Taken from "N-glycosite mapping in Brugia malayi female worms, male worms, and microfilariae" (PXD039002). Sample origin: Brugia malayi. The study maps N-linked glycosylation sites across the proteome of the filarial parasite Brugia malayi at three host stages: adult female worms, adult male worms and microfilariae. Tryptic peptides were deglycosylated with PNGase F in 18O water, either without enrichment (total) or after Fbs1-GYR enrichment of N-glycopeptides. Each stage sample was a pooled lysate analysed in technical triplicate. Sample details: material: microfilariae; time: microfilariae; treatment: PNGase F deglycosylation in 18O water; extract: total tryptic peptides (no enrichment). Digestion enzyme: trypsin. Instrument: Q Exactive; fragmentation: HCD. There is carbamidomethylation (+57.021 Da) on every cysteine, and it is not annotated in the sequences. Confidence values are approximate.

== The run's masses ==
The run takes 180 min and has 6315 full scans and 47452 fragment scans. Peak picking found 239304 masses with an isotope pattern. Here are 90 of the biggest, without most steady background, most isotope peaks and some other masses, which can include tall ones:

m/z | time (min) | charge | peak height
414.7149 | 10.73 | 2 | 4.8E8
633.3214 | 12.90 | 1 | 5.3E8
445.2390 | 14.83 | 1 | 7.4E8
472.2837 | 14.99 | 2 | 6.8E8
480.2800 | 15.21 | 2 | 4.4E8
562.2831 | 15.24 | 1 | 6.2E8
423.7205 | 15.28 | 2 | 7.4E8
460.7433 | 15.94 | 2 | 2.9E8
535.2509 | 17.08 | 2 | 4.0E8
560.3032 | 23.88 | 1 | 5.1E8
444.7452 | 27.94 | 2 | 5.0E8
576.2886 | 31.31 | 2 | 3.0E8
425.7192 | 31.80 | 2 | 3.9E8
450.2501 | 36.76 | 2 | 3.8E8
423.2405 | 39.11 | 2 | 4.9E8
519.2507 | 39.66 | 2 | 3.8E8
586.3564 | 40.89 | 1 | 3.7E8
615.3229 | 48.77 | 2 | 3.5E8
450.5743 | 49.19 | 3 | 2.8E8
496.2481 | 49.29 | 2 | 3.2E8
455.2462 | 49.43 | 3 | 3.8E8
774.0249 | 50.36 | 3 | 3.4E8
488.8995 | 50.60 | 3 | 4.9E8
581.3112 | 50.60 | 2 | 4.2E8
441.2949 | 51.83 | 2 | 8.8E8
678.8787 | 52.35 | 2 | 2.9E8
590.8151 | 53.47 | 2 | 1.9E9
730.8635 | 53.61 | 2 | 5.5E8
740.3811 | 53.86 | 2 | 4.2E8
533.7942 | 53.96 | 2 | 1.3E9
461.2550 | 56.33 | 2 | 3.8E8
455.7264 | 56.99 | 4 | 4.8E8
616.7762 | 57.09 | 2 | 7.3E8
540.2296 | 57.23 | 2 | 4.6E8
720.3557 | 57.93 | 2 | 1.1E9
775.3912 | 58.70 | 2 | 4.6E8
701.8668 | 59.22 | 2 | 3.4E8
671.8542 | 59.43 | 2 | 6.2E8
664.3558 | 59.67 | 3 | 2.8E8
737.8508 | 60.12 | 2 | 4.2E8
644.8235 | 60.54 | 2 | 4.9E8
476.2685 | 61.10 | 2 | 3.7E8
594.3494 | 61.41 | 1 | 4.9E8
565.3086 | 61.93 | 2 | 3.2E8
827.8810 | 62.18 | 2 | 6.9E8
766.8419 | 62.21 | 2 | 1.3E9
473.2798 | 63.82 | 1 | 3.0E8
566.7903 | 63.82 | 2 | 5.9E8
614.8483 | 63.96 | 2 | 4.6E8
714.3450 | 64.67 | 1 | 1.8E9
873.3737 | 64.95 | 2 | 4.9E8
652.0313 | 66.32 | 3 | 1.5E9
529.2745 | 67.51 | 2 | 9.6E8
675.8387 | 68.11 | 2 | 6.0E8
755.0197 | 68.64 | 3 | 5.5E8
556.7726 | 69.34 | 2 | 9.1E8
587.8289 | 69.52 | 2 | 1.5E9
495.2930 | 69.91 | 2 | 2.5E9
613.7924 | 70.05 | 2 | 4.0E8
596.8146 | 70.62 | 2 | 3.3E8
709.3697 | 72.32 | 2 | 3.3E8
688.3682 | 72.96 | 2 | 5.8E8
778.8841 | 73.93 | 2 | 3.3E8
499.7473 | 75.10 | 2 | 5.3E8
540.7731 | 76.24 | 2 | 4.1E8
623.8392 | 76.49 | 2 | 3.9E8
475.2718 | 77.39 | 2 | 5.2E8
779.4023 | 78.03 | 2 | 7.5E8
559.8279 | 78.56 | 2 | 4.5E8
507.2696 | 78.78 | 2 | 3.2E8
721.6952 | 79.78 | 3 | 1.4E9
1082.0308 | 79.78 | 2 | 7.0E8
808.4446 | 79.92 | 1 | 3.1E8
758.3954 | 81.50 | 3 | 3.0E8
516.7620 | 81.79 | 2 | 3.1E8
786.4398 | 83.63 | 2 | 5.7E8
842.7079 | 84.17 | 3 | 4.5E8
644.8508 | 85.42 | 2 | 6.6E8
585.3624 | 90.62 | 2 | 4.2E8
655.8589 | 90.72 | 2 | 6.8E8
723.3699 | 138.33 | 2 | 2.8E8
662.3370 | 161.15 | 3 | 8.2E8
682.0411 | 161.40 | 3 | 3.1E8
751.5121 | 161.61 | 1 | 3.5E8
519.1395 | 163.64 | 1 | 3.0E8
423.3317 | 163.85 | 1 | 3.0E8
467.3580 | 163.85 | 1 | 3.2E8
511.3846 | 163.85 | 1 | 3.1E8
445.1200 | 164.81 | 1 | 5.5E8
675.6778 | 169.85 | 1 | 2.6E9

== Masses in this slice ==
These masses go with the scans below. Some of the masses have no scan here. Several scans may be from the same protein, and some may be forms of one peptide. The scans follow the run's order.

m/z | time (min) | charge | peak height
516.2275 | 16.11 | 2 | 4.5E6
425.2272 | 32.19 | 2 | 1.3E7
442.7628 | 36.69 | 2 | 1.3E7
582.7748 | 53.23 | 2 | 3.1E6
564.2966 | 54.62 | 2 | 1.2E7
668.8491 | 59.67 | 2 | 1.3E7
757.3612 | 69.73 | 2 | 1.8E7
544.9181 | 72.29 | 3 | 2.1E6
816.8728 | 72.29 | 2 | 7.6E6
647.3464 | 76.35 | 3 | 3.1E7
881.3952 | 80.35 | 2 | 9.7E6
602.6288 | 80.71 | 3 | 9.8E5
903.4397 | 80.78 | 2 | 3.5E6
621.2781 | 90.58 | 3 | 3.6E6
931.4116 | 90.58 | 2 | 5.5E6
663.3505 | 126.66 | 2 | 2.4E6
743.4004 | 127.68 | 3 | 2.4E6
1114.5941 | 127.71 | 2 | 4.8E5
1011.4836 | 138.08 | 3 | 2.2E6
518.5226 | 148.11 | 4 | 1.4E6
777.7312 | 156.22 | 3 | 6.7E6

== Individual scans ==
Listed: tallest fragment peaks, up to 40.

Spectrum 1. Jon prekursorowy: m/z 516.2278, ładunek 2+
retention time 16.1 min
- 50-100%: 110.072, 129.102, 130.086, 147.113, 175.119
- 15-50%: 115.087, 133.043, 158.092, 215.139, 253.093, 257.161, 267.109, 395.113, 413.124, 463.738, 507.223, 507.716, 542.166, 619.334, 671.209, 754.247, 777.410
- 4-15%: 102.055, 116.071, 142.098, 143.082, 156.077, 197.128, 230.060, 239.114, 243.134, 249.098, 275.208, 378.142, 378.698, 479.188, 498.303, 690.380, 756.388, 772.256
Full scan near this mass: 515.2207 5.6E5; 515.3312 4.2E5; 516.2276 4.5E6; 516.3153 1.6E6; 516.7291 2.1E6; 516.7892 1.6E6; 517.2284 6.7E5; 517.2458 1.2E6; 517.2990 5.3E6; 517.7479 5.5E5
Ion assignments:
m/z 102.06: immonium E
m/z 110.07: immonium H
m/z 129.10: y1-H2O
m/z 130.09: y1-NH3
m/z 133.04: a1
m/z 147.11: y1
m/z 197.13: int TI-H2O
m/z 215.14: int TI
m/z 239.11: int HE-CO
m/z 249.10: int HE-H2O
m/z 253.09: int DH
m/z 267.11: int HE
m/z 378.70: y6++
m/z 395.11: b3-H2O
m/z 413.12: b3
m/z 507.22: precursor-H2O++
m/z 507.72: precursor-NH3++
m/z 542.17: b4
m/z 619.33: y5
m/z 671.21: b5
m/z 754.25: b6-H2O
m/z 756.39: y6
m/z 772.26: b6
Proposed sequence: CDHEETIK [0.99]

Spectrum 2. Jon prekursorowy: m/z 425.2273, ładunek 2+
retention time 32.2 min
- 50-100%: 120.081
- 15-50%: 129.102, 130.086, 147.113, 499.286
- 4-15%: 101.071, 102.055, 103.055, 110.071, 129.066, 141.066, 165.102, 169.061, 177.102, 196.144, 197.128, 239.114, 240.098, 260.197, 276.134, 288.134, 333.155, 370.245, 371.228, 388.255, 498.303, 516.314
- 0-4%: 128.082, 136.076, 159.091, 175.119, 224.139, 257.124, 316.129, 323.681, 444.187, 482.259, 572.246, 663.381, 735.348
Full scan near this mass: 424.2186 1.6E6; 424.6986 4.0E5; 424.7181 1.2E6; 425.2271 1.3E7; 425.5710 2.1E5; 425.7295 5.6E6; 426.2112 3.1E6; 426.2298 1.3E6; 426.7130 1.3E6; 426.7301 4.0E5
Ion assignments:
m/z 101.07: immonium Q
m/z 102.06: a1
m/z 120.08: immonium F
m/z 129.10: y1-H2O
m/z 130.09: y1-NH3
m/z 147.11: y1
m/z 169.06: b2-H2O
m/z 257.12: int QQ
m/z 260.20: y2
m/z 276.13: int FQ
m/z 316.13: b3-H2O
m/z 323.68: y5-NH3++
m/z 333.16: int GFQ
m/z 370.25: y3-H2O
m/z 371.23: y3-NH3
m/z 388.26: y3
m/z 444.19: b4-H2O
m/z 498.30: y4-H2O
m/z 499.29: y4-NH3
m/z 516.31: y4
m/z 572.25: b5-H2O
m/z 663.38: y5
Proposed sequence: EGFQQLK [0.99]

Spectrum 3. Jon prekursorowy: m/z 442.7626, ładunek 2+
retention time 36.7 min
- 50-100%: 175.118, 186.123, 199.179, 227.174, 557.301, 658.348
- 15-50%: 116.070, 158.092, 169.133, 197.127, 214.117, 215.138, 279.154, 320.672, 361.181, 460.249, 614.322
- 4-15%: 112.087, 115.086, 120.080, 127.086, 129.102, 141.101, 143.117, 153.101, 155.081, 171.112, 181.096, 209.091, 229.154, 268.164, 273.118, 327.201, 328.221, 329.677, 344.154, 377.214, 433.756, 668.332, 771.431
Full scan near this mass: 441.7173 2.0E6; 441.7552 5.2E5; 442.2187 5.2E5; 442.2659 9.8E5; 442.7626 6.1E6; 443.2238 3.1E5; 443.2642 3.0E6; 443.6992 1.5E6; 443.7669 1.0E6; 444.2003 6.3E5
Ion assignments:
m/z 112.09: immonium R-NH3
m/z 143.12: int VA-CO
m/z 158.09: y1-NH3
m/z 169.13: int PV-CO
m/z 171.11: int VA
m/z 175.12: y1
m/z 197.13: int PV
m/z 199.18: a2
m/z 215.14: int LT
m/z 227.17: b2
m/z 268.16: int PVA
m/z 273.12: y2-NH3
m/z 279.15: y5++
m/z 320.67: y6-H2O++
m/z 328.22: b3
m/z 329.68: y6++
m/z 344.15: y3-NH3
m/z 361.18: y3
m/z 377.21: y7-H2O++
m/z 433.76: precursor-H2O++
m/z 460.25: y4
m/z 557.30: y5
m/z 658.35: y6
m/z 771.43: y7
Proposed sequence: ILTPVADR [0.99]

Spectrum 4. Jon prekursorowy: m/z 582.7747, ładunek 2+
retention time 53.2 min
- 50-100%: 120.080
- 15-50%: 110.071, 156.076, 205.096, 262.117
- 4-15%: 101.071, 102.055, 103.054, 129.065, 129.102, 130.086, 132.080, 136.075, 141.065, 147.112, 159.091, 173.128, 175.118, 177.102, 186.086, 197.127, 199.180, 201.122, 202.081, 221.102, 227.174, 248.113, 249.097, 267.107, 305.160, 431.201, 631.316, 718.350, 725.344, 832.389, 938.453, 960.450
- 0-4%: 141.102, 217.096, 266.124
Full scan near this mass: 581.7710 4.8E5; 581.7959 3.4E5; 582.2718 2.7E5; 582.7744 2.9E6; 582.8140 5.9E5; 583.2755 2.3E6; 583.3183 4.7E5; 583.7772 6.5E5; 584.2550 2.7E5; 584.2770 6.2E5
Ion assignments:
m/z 101.07: immonium Q
m/z 110.07: immonium H
m/z 120.08: immonium F
m/z 129.07: int GA
m/z 156.08: y1
m/z 173.13: int SL-CO
m/z 177.10: a2
m/z 186.09: int AN
m/z 201.12: int SL
m/z 202.08: int NS
m/z 205.10: b2
m/z 262.12: b3
m/z 266.12: y2-H2O
m/z 267.11: y2-NH3
m/z 431.20: y3
m/z 631.32: y5
m/z 718.35: y6
m/z 832.39: y7
m/z 960.45: y9
Proposed sequence: FGGANSSLFQH [0.99]

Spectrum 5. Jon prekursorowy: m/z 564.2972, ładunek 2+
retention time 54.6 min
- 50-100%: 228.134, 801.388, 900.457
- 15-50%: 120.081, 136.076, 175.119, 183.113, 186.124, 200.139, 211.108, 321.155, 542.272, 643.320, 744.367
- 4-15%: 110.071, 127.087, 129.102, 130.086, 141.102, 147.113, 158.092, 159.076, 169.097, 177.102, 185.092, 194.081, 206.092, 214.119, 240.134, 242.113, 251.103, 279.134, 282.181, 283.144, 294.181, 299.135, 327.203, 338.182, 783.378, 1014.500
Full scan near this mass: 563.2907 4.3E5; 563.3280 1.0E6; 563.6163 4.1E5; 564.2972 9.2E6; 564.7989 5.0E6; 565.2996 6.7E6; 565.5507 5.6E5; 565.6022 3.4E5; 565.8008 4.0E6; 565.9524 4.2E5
Ion assignments:
m/z 120.08: immonium F
m/z 136.08: immonium Y
m/z 158.09: y1-NH3
m/z 159.08: int GT
m/z 175.12: y1
m/z 186.12: int NV-CO
m/z 200.14: a2
m/z 211.11: b2-NH3
m/z 214.12: int NV
m/z 228.13: b2
m/z 321.16: y2-NH3
m/z 327.20: b3
m/z 338.18: y2
m/z 542.27: y4
m/z 643.32: y5
m/z 744.37: y6
m/z 783.38: y7-H2O
m/z 801.39: y7
m/z 900.46: y8
m/z 1014.50: y9
Proposed sequence: LNVGTTGFYR [0.99]

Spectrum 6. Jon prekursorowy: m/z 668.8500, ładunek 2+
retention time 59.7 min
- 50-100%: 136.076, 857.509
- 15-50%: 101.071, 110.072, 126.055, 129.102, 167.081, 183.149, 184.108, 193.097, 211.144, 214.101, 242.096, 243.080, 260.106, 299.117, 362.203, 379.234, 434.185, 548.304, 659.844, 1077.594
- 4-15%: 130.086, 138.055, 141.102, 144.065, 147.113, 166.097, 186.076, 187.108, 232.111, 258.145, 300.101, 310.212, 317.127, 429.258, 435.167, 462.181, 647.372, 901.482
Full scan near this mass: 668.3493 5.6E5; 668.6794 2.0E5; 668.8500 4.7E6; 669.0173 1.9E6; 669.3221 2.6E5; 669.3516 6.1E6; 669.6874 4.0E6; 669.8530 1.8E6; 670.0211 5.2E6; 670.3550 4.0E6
Ion assignments:
m/z 101.07: a1
m/z 129.10: y1-H2O
m/z 130.09: y1-NH3
m/z 136.08: immonium Y
m/z 147.11: y1
m/z 183.15: int PL-CO
m/z 187.11: int VS
m/z 211.14: int PL
m/z 232.11: a2
m/z 242.10: b2-H2O
m/z 243.08: b2-NH3
m/z 258.15: y2-NH3
m/z 260.11: b2
m/z 299.12: b3-H2O
m/z 300.10: b3-NH3
m/z 310.21: int PLV
m/z 317.13: b3
m/z 362.20: y3
m/z 429.26: y8++
m/z 462.18: b4-H2O
m/z 548.30: y5
m/z 647.37: y6
m/z 659.84: precursor-H2O++
m/z 857.51: y8
m/z 1077.59: y10
Proposed sequence: QMGYPLVSVSQK [0.99]

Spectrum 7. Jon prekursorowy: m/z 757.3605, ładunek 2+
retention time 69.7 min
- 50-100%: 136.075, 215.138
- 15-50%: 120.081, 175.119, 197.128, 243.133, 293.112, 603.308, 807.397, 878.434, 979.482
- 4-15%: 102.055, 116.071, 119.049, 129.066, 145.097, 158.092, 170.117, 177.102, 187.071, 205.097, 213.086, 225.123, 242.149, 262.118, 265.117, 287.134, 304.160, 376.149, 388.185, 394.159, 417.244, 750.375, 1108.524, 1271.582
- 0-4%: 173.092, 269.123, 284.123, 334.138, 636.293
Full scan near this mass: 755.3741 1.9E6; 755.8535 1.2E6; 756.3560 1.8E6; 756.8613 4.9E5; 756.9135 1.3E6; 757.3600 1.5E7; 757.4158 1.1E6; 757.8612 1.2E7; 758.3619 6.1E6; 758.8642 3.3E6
Ion assignments:
m/z 102.06: a1
m/z 120.08: immonium F
m/z 129.07: int AG
m/z 136.08: immonium Y
m/z 145.10: int TA-CO
m/z 158.09: y1-NH3
m/z 173.09: int TA
m/z 175.12: y1
m/z 177.10: int GF-CO
m/z 187.07: int GE
m/z 205.10: int GF
m/z 215.14: a2
m/z 225.12: b2-H2O
m/z 243.13: b2
m/z 262.12: int GFG
m/z 265.12: int YE-CO
m/z 287.13: y2-NH3
m/z 293.11: int YE
m/z 304.16: y2
m/z 334.14: int FGE
m/z 376.15: int YET-H2O
m/z 388.19: b3-H2O
m/z 394.16: int YET
m/z 417.24: y3
m/z 603.31: y5
m/z 750.38: y6
m/z 807.40: y7
m/z 878.43: y8
m/z 979.48: y9
m/z 1108.52: y10
m/z 1271.58: y11
Proposed sequence: EIYETAGFGEIER [0.99]

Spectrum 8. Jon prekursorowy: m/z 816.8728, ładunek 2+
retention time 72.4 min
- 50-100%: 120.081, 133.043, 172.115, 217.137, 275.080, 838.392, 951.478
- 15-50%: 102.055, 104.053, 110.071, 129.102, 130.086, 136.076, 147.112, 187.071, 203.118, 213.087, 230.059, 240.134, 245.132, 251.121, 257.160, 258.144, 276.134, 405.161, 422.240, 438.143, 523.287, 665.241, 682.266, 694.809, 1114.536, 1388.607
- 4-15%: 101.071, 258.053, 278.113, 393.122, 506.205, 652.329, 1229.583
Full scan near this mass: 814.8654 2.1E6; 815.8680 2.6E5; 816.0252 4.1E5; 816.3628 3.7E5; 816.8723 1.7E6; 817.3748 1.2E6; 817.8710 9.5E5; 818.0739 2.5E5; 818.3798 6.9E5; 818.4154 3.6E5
Ion assignments:
m/z 101.07: immonium Q
m/z 102.06: immonium E
m/z 104.05: immonium M
m/z 120.08: immonium F
m/z 129.10: y1-H2O
m/z 130.09: y1-NH3
m/z 133.04: immonium C(cam)
m/z 136.08: immonium Y
m/z 147.11: y1
m/z 187.07: int GE
m/z 217.14: a2
m/z 245.13: b2
m/z 257.16: y2-H2O
m/z 258.14: y2-NH3
m/z 275.08: int CN
m/z 276.13: int FQ
m/z 278.11: int NY
m/z 405.16: b3
m/z 422.24: y3
m/z 438.14: int CNY
m/z 523.29: y4
m/z 652.33: y5
m/z 665.24: b5-NH3
m/z 682.27: b5
m/z 694.81: y11++
m/z 838.39: y7
m/z 951.48: y8
m/z 1114.54: y9
m/z 1388.61: y11
Proposed sequence: MLCNYLGEETFQK [0.99]

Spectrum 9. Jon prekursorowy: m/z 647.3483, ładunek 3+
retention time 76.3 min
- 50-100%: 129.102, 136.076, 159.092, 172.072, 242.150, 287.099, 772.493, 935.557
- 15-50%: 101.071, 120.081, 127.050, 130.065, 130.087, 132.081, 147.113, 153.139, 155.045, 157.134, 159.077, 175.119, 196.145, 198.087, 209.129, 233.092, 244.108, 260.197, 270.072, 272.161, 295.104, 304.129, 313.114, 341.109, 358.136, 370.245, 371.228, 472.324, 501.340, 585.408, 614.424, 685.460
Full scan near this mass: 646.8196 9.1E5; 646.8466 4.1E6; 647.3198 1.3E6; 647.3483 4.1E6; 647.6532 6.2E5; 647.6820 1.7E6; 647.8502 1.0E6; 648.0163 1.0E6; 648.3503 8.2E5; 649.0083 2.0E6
Ion assignments:
m/z 101.07: immonium Q
m/z 159.09: immonium W
m/z 175.12: y1
m/z 472.32: y4
m/z 585.41: y5
Proposed sequence: LGWEAKPNEDSQIALLR [0.60]
Probable co-eluting peptide: GNDAYSAILQIK (2+), giving y1 147.11, b2 172.07, y2 260.20, b3 287.10, b4 358.14, y4 501.34, y5 614.42, y6 685.46, y7 772.49, y8 935.56

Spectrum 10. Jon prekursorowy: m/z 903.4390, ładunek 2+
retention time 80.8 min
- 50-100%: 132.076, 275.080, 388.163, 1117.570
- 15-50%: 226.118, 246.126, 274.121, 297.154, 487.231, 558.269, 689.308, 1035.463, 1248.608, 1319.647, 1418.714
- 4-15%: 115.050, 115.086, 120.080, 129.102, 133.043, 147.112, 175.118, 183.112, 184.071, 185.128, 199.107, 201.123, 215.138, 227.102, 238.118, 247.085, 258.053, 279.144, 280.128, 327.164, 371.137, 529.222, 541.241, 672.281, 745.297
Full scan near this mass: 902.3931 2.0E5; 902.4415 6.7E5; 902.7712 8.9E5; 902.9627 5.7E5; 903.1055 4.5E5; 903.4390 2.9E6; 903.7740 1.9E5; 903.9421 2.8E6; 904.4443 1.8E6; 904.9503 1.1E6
Ion assignments:
m/z 129.10: y1-H2O
m/z 133.04: immonium C(cam)
m/z 147.11: y1
m/z 226.12: int PQ
m/z 246.13: int CI-CO
m/z 247.09: a2
m/z 258.05: b2-NH3
m/z 274.12: int CI
m/z 275.08: b2
m/z 327.16: int PQT
m/z 371.14: b3-NH3
m/z 388.16: b3
m/z 487.23: b4
m/z 529.22: int PQTSD
m/z 541.24: b5-NH3
m/z 558.27: b5
m/z 672.28: b6-NH3
m/z 689.31: b6
m/z 1117.57: y10
m/z 1248.61: y11
m/z 1319.65: y12
m/z 1418.71: y13
Proposed sequence: NCIVAMPQTSDTDLLK [0.90]

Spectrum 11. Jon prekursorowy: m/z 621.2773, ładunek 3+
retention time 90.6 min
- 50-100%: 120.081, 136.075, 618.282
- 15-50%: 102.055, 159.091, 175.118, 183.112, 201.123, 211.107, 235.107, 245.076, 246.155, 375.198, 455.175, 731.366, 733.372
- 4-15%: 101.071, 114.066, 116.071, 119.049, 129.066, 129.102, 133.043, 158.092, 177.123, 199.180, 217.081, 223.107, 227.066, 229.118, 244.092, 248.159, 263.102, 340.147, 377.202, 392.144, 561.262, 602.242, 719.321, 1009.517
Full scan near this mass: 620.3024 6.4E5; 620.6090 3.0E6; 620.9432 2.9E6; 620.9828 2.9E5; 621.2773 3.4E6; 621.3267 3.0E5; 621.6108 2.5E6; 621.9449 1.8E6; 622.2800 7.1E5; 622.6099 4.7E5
Ion assignments:
m/z 101.07: int GA-CO
m/z 102.06: a1
m/z 120.08: immonium F
m/z 129.07: int GA
m/z 133.04: immonium C(cam)
m/z 136.08: immonium Y
m/z 158.09: y1-NH3
m/z 175.12: y1
m/z 201.12: a2
m/z 211.11: b2-H2O
m/z 217.08: int ED-CO
m/z 227.07: int ED-H2O
m/z 229.12: b2
m/z 235.11: int DF-CO
m/z 244.09: int GAD
m/z 245.08: int ED
m/z 246.16: y2
m/z 263.10: int DF
m/z 340.15: b3-H2O
m/z 375.20: y3
m/z 392.14: int EDF
m/z 455.18: b4-H2O
m/z 561.26: y5
m/z 602.24: b5-H2O
m/z 618.28: y6
m/z 719.32: b6
m/z 731.37: y7
Proposed sequence: EVEDFVCSYLGADEAR at M+2 [0.99]

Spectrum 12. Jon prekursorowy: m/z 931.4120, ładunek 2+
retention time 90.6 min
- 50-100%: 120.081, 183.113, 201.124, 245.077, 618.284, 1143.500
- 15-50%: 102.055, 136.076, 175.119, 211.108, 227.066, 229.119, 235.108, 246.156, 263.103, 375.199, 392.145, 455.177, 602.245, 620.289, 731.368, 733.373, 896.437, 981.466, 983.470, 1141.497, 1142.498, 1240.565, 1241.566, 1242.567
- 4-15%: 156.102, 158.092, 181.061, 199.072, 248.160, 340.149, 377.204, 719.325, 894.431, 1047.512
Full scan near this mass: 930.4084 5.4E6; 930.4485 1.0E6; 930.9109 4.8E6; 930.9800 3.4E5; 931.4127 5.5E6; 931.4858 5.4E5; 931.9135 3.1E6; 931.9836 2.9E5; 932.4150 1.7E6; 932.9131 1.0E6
Ion assignments:
m/z 102.06: a1
m/z 120.08: immonium F
m/z 136.08: immonium Y
m/z 158.09: y1-NH3
m/z 175.12: y1
m/z 201.12: a2
m/z 211.11: b2-H2O
m/z 227.07: int ED-H2O
m/z 229.12: b2
m/z 235.11: int DF-CO
m/z 245.08: int ED
m/z 246.16: y2
m/z 263.10: int DF
m/z 340.15: b3-H2O
m/z 375.20: y3
m/z 392.15: int EDF
m/z 455.18: b4-H2O
m/z 602.25: b5-H2O
m/z 618.28: y6
m/z 719.33: b6
m/z 731.37: y7
m/z 894.43: y8
m/z 981.47: y9
m/z 1141.50: y10
m/z 1142.50: y10 isotope
m/z 1143.50: y10 2nd isotope
m/z 1240.57: y11
m/z 1241.57: y11 isotope
m/z 1242.57: y11 2nd isotope
Proposed sequence: EVEDFVCSYLGADEAR at M+2 [0.99]

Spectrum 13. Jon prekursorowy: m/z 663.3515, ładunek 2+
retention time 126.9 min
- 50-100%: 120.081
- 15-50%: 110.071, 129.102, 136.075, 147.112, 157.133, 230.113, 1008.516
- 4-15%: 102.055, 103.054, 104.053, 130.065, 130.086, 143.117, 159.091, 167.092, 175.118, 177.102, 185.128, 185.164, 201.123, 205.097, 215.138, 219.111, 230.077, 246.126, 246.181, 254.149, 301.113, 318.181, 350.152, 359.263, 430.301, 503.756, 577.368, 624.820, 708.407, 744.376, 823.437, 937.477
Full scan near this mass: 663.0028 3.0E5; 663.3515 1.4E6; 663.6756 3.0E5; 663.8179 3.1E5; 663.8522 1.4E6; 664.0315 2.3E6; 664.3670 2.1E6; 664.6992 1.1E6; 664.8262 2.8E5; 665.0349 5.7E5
Ion assignments:
m/z 104.05: immonium M
m/z 120.08: immonium F
m/z 129.10: y1-H2O
m/z 130.09: y1-NH3
m/z 147.11: y1
m/z 157.13: int IA-CO
m/z 177.10: a2
m/z 185.13: int IA
m/z 205.10: b2
m/z 219.11: int FA
m/z 230.08: int ND
m/z 246.18: y2
m/z 301.11: int AND
m/z 318.18: b3
m/z 350.15: int MFA
m/z 359.26: y3
m/z 430.30: y4
m/z 577.37: y5
m/z 708.41: y6
m/z 823.44: y7
m/z 937.48: y8
m/z 1008.52: y9
Proposed sequence: FGIANDMFALVK [0.99]

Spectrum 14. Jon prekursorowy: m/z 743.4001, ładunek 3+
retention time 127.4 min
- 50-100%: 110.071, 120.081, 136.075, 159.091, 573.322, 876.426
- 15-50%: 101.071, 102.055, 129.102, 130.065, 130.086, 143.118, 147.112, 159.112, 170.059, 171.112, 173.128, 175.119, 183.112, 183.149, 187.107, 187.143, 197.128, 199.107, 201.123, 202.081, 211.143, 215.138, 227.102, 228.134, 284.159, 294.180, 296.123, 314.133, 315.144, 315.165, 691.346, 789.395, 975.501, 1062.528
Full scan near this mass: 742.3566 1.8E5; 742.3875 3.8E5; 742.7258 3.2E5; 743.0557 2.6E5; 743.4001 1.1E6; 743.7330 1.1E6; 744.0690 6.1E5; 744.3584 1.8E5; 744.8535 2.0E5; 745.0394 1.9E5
Ion assignments:
m/z 101.07: immonium Q
m/z 102.06: immonium E
m/z 129.10: y1-H2O
m/z 130.09: y1-NH3
m/z 147.11: y1
m/z 159.09: immonium W
m/z 202.08: b2
m/z 296.12: int SEP-H2O
m/z 314.13: int SEP
m/z 315.17: b3
m/z 573.32: y5
m/z 789.40: y7
m/z 876.43: y8
m/z 975.50: y9
m/z 1062.53: y10
Proposed sequence: NSLWQIPITISVSSEPESIK [0.90]

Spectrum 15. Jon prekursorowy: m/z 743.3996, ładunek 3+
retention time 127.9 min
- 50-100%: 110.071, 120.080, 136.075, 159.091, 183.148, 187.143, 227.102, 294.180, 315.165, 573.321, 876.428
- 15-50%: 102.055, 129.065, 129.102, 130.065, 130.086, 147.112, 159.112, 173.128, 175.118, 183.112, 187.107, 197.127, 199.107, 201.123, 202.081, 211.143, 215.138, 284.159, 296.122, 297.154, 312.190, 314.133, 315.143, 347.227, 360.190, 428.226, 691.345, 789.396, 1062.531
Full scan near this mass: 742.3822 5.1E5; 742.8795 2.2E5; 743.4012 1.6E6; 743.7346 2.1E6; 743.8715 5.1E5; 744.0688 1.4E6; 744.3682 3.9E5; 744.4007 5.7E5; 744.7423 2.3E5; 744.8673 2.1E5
Same precursor as scan 14 and at about the same time. The peaks in common include scan 14's b2, b3, y1, y5, y7, y8 and y10.
Ion assignments:
m/z 102.06: immonium E
m/z 129.10: y1-H2O
m/z 130.09: y1-NH3
m/z 147.11: y1
m/z 159.09: immonium W
m/z 202.08: b2
m/z 294.18: int PIT-H2O
m/z 296.12: int SEP-H2O
m/z 297.15: b3-H2O
m/z 312.19: int PIT
m/z 314.13: int SEP
m/z 315.17: b3
m/z 347.23: y3
m/z 428.23: int LWQ
m/z 573.32: y5
m/z 789.40: y7
m/z 876.43: y8
m/z 1062.53: y10
Proposed sequence: NSLWQIPITISVSSEPESIK [0.90]

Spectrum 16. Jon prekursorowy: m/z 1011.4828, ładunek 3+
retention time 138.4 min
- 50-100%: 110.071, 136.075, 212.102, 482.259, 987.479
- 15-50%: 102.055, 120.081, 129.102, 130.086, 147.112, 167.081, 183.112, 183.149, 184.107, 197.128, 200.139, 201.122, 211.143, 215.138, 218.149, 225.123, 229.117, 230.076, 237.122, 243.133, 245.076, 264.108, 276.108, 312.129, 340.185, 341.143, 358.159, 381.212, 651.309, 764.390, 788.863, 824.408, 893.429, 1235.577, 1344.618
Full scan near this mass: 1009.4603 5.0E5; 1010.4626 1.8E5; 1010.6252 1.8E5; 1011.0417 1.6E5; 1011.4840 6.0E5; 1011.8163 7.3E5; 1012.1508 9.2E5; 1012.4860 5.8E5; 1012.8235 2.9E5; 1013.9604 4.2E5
Ion assignments:
m/z 102.06: immonium E
m/z 110.07: immonium H
m/z 129.10: y1-H2O
m/z 130.09: y1-NH3
m/z 136.08: immonium Y
m/z 147.11: y1
m/z 183.15: int PI-CO
m/z 184.11: int NP-CO
m/z 197.13: int IT-H2O
m/z 200.14: y2-H2O
m/z 201.12: y2-NH3
m/z 211.14: int PI
m/z 212.10: int NP
m/z 215.14: int IT
m/z 218.15: y2
m/z 225.12: int IE-H2O
m/z 229.12: int ID
m/z 230.08: int DN
m/z 243.13: int IE
m/z 245.08: int DE
m/z 312.13: b3
m/z 340.19: int PIE
m/z 341.14: int PNE
m/z 358.16: int EID
m/z 381.21: y3
m/z 482.26: y4
m/z 651.31: b6
m/z 764.39: b7
m/z 824.41: y7
m/z 893.43: b8
m/z 987.48: y8
m/z 1235.58: b11
m/z 1344.62: y11
Proposed sequence: SSHPIEIEIDNPNELDEIYDNITYAK [0.90]

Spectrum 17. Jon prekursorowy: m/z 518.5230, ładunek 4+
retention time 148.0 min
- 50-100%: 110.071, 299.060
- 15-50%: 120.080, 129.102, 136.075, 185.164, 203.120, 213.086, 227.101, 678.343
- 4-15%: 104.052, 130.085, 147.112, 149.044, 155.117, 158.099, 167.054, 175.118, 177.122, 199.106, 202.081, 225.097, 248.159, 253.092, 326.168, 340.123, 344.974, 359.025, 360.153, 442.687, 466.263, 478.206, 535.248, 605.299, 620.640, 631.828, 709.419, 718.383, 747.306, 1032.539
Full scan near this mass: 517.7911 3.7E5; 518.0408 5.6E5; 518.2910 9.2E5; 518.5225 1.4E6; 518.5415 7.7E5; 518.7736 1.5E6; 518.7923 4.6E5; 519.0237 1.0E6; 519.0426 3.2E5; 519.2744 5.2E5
Ion assignments:
m/z 104.05: immonium M
m/z 110.07: immonium H
m/z 120.08: immonium F
m/z 129.10: y1-H2O
m/z 130.09: y1-NH3
m/z 136.08: immonium Y
m/z 147.11: y1
m/z 185.16: a2
m/z 213.09: int PD
m/z 225.10: int SH
m/z 248.16: y2
m/z 253.09: int HD
m/z 340.12: int SHD
m/z 360.15: int PDF
m/z 466.26: y4
m/z 631.83: b11-H2O++
m/z 678.34: y6
Proposed sequence: VLYSHDMLHALLPDFATK [0.60]

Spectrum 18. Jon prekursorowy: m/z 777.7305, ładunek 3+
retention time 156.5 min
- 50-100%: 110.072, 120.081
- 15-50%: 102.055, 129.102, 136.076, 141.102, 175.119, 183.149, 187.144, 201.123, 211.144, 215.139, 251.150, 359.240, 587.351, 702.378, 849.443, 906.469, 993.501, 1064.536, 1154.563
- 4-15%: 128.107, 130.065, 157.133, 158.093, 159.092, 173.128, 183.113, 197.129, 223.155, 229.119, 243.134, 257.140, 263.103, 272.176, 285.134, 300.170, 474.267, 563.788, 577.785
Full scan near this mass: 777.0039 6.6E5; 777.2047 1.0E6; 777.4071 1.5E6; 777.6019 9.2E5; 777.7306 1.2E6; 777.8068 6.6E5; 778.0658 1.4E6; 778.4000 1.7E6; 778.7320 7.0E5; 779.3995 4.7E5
Ion assignments:
m/z 102.06: immonium E
m/z 110.07: immonium H
m/z 120.08: immonium F
m/z 158.09: y1-NH3
m/z 159.09: immonium W
m/z 175.12: y1
m/z 201.12: int DL-CO
m/z 215.14: int EL-CO
m/z 223.16: int LH-CO
m/z 229.12: int DL
m/z 243.13: int EL
m/z 251.15: int LH
m/z 257.14: int HF-CO
m/z 263.10: int FD
m/z 272.18: a2
m/z 285.13: int HF
m/z 300.17: b2
m/z 359.24: y3
m/z 474.27: y4
m/z 577.79: b9++
m/z 587.35: y5
m/z 702.38: y6
m/z 849.44: y7
m/z 906.47: y8
m/z 993.50: y9
m/z 1064.54: y10
m/z 1154.56: b9
Proposed sequence: IWLHFVNDELASGFDLDALR [0.99]

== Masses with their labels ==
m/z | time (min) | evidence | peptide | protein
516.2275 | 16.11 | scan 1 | CDHEETIK | bma-pam-1
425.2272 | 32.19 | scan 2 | EGFQQLK | bma-pam-1
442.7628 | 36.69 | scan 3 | ILTPVADR | bma-pam-1
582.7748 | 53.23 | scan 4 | FGGANSSLFQH | bma-pam-1
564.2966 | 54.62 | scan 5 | LNVGTTGFYR | bma-pam-1
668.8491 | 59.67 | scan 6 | QMGYPLVSVSQK | bma-pam-1
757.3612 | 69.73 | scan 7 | EIYETAGFGEIER | bma-pam-1
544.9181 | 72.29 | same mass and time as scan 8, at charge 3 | MLCNYLGEETFQK | bma-pam-1
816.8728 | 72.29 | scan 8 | MLCNYLGEETFQK | bma-pam-1
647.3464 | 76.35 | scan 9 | LGWEAKPNEDSQIALLR (uncertain) | bma-pam-1, if the peptide is right
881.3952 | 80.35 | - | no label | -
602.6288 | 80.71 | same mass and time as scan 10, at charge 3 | NCIVAMPQTSDTDLLK | bma-pam-1
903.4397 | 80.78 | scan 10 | NCIVAMPQTSDTDLLK | bma-pam-1
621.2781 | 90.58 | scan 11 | EVEDFVCSYLGADEAR at M+2 | bma-pam-1
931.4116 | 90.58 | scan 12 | EVEDFVCSYLGADEAR at M+2 | bma-pam-1
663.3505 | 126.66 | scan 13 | FGIANDMFALVK | bma-pam-1
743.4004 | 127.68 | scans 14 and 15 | NSLWQIPITISVSSEPESIK | bma-pam-1
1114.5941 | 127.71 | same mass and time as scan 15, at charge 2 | NSLWQIPITISVSSEPESIK | bma-pam-1
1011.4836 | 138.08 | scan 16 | SSHPIEIEIDNPNELDEIYDNITYAK | bma-pam-1
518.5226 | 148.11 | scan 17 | VLYSHDMLHALLPDFATK (uncertain) | bma-pam-1, if the peptide is right
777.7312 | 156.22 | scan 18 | IWLHFVNDELASGFDLDALR | bma-pam-1

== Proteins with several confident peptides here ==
- Scans 1, 2, 3, 4, 5, 6, 7, 8, 10, 11, 12, 13, 14, 15, 16 and 18: 14 peptides of Aminopeptidase (bma-pam-1, A0A0H5S2I9). These scans cover residues 379-424, 431-443, 484-495, 520-539, 564-573, 599-610, 667-674, 701-708, 743-778, 827-837 and 854-869 of its 905 residues. Scans 9 and 17 may belong here too.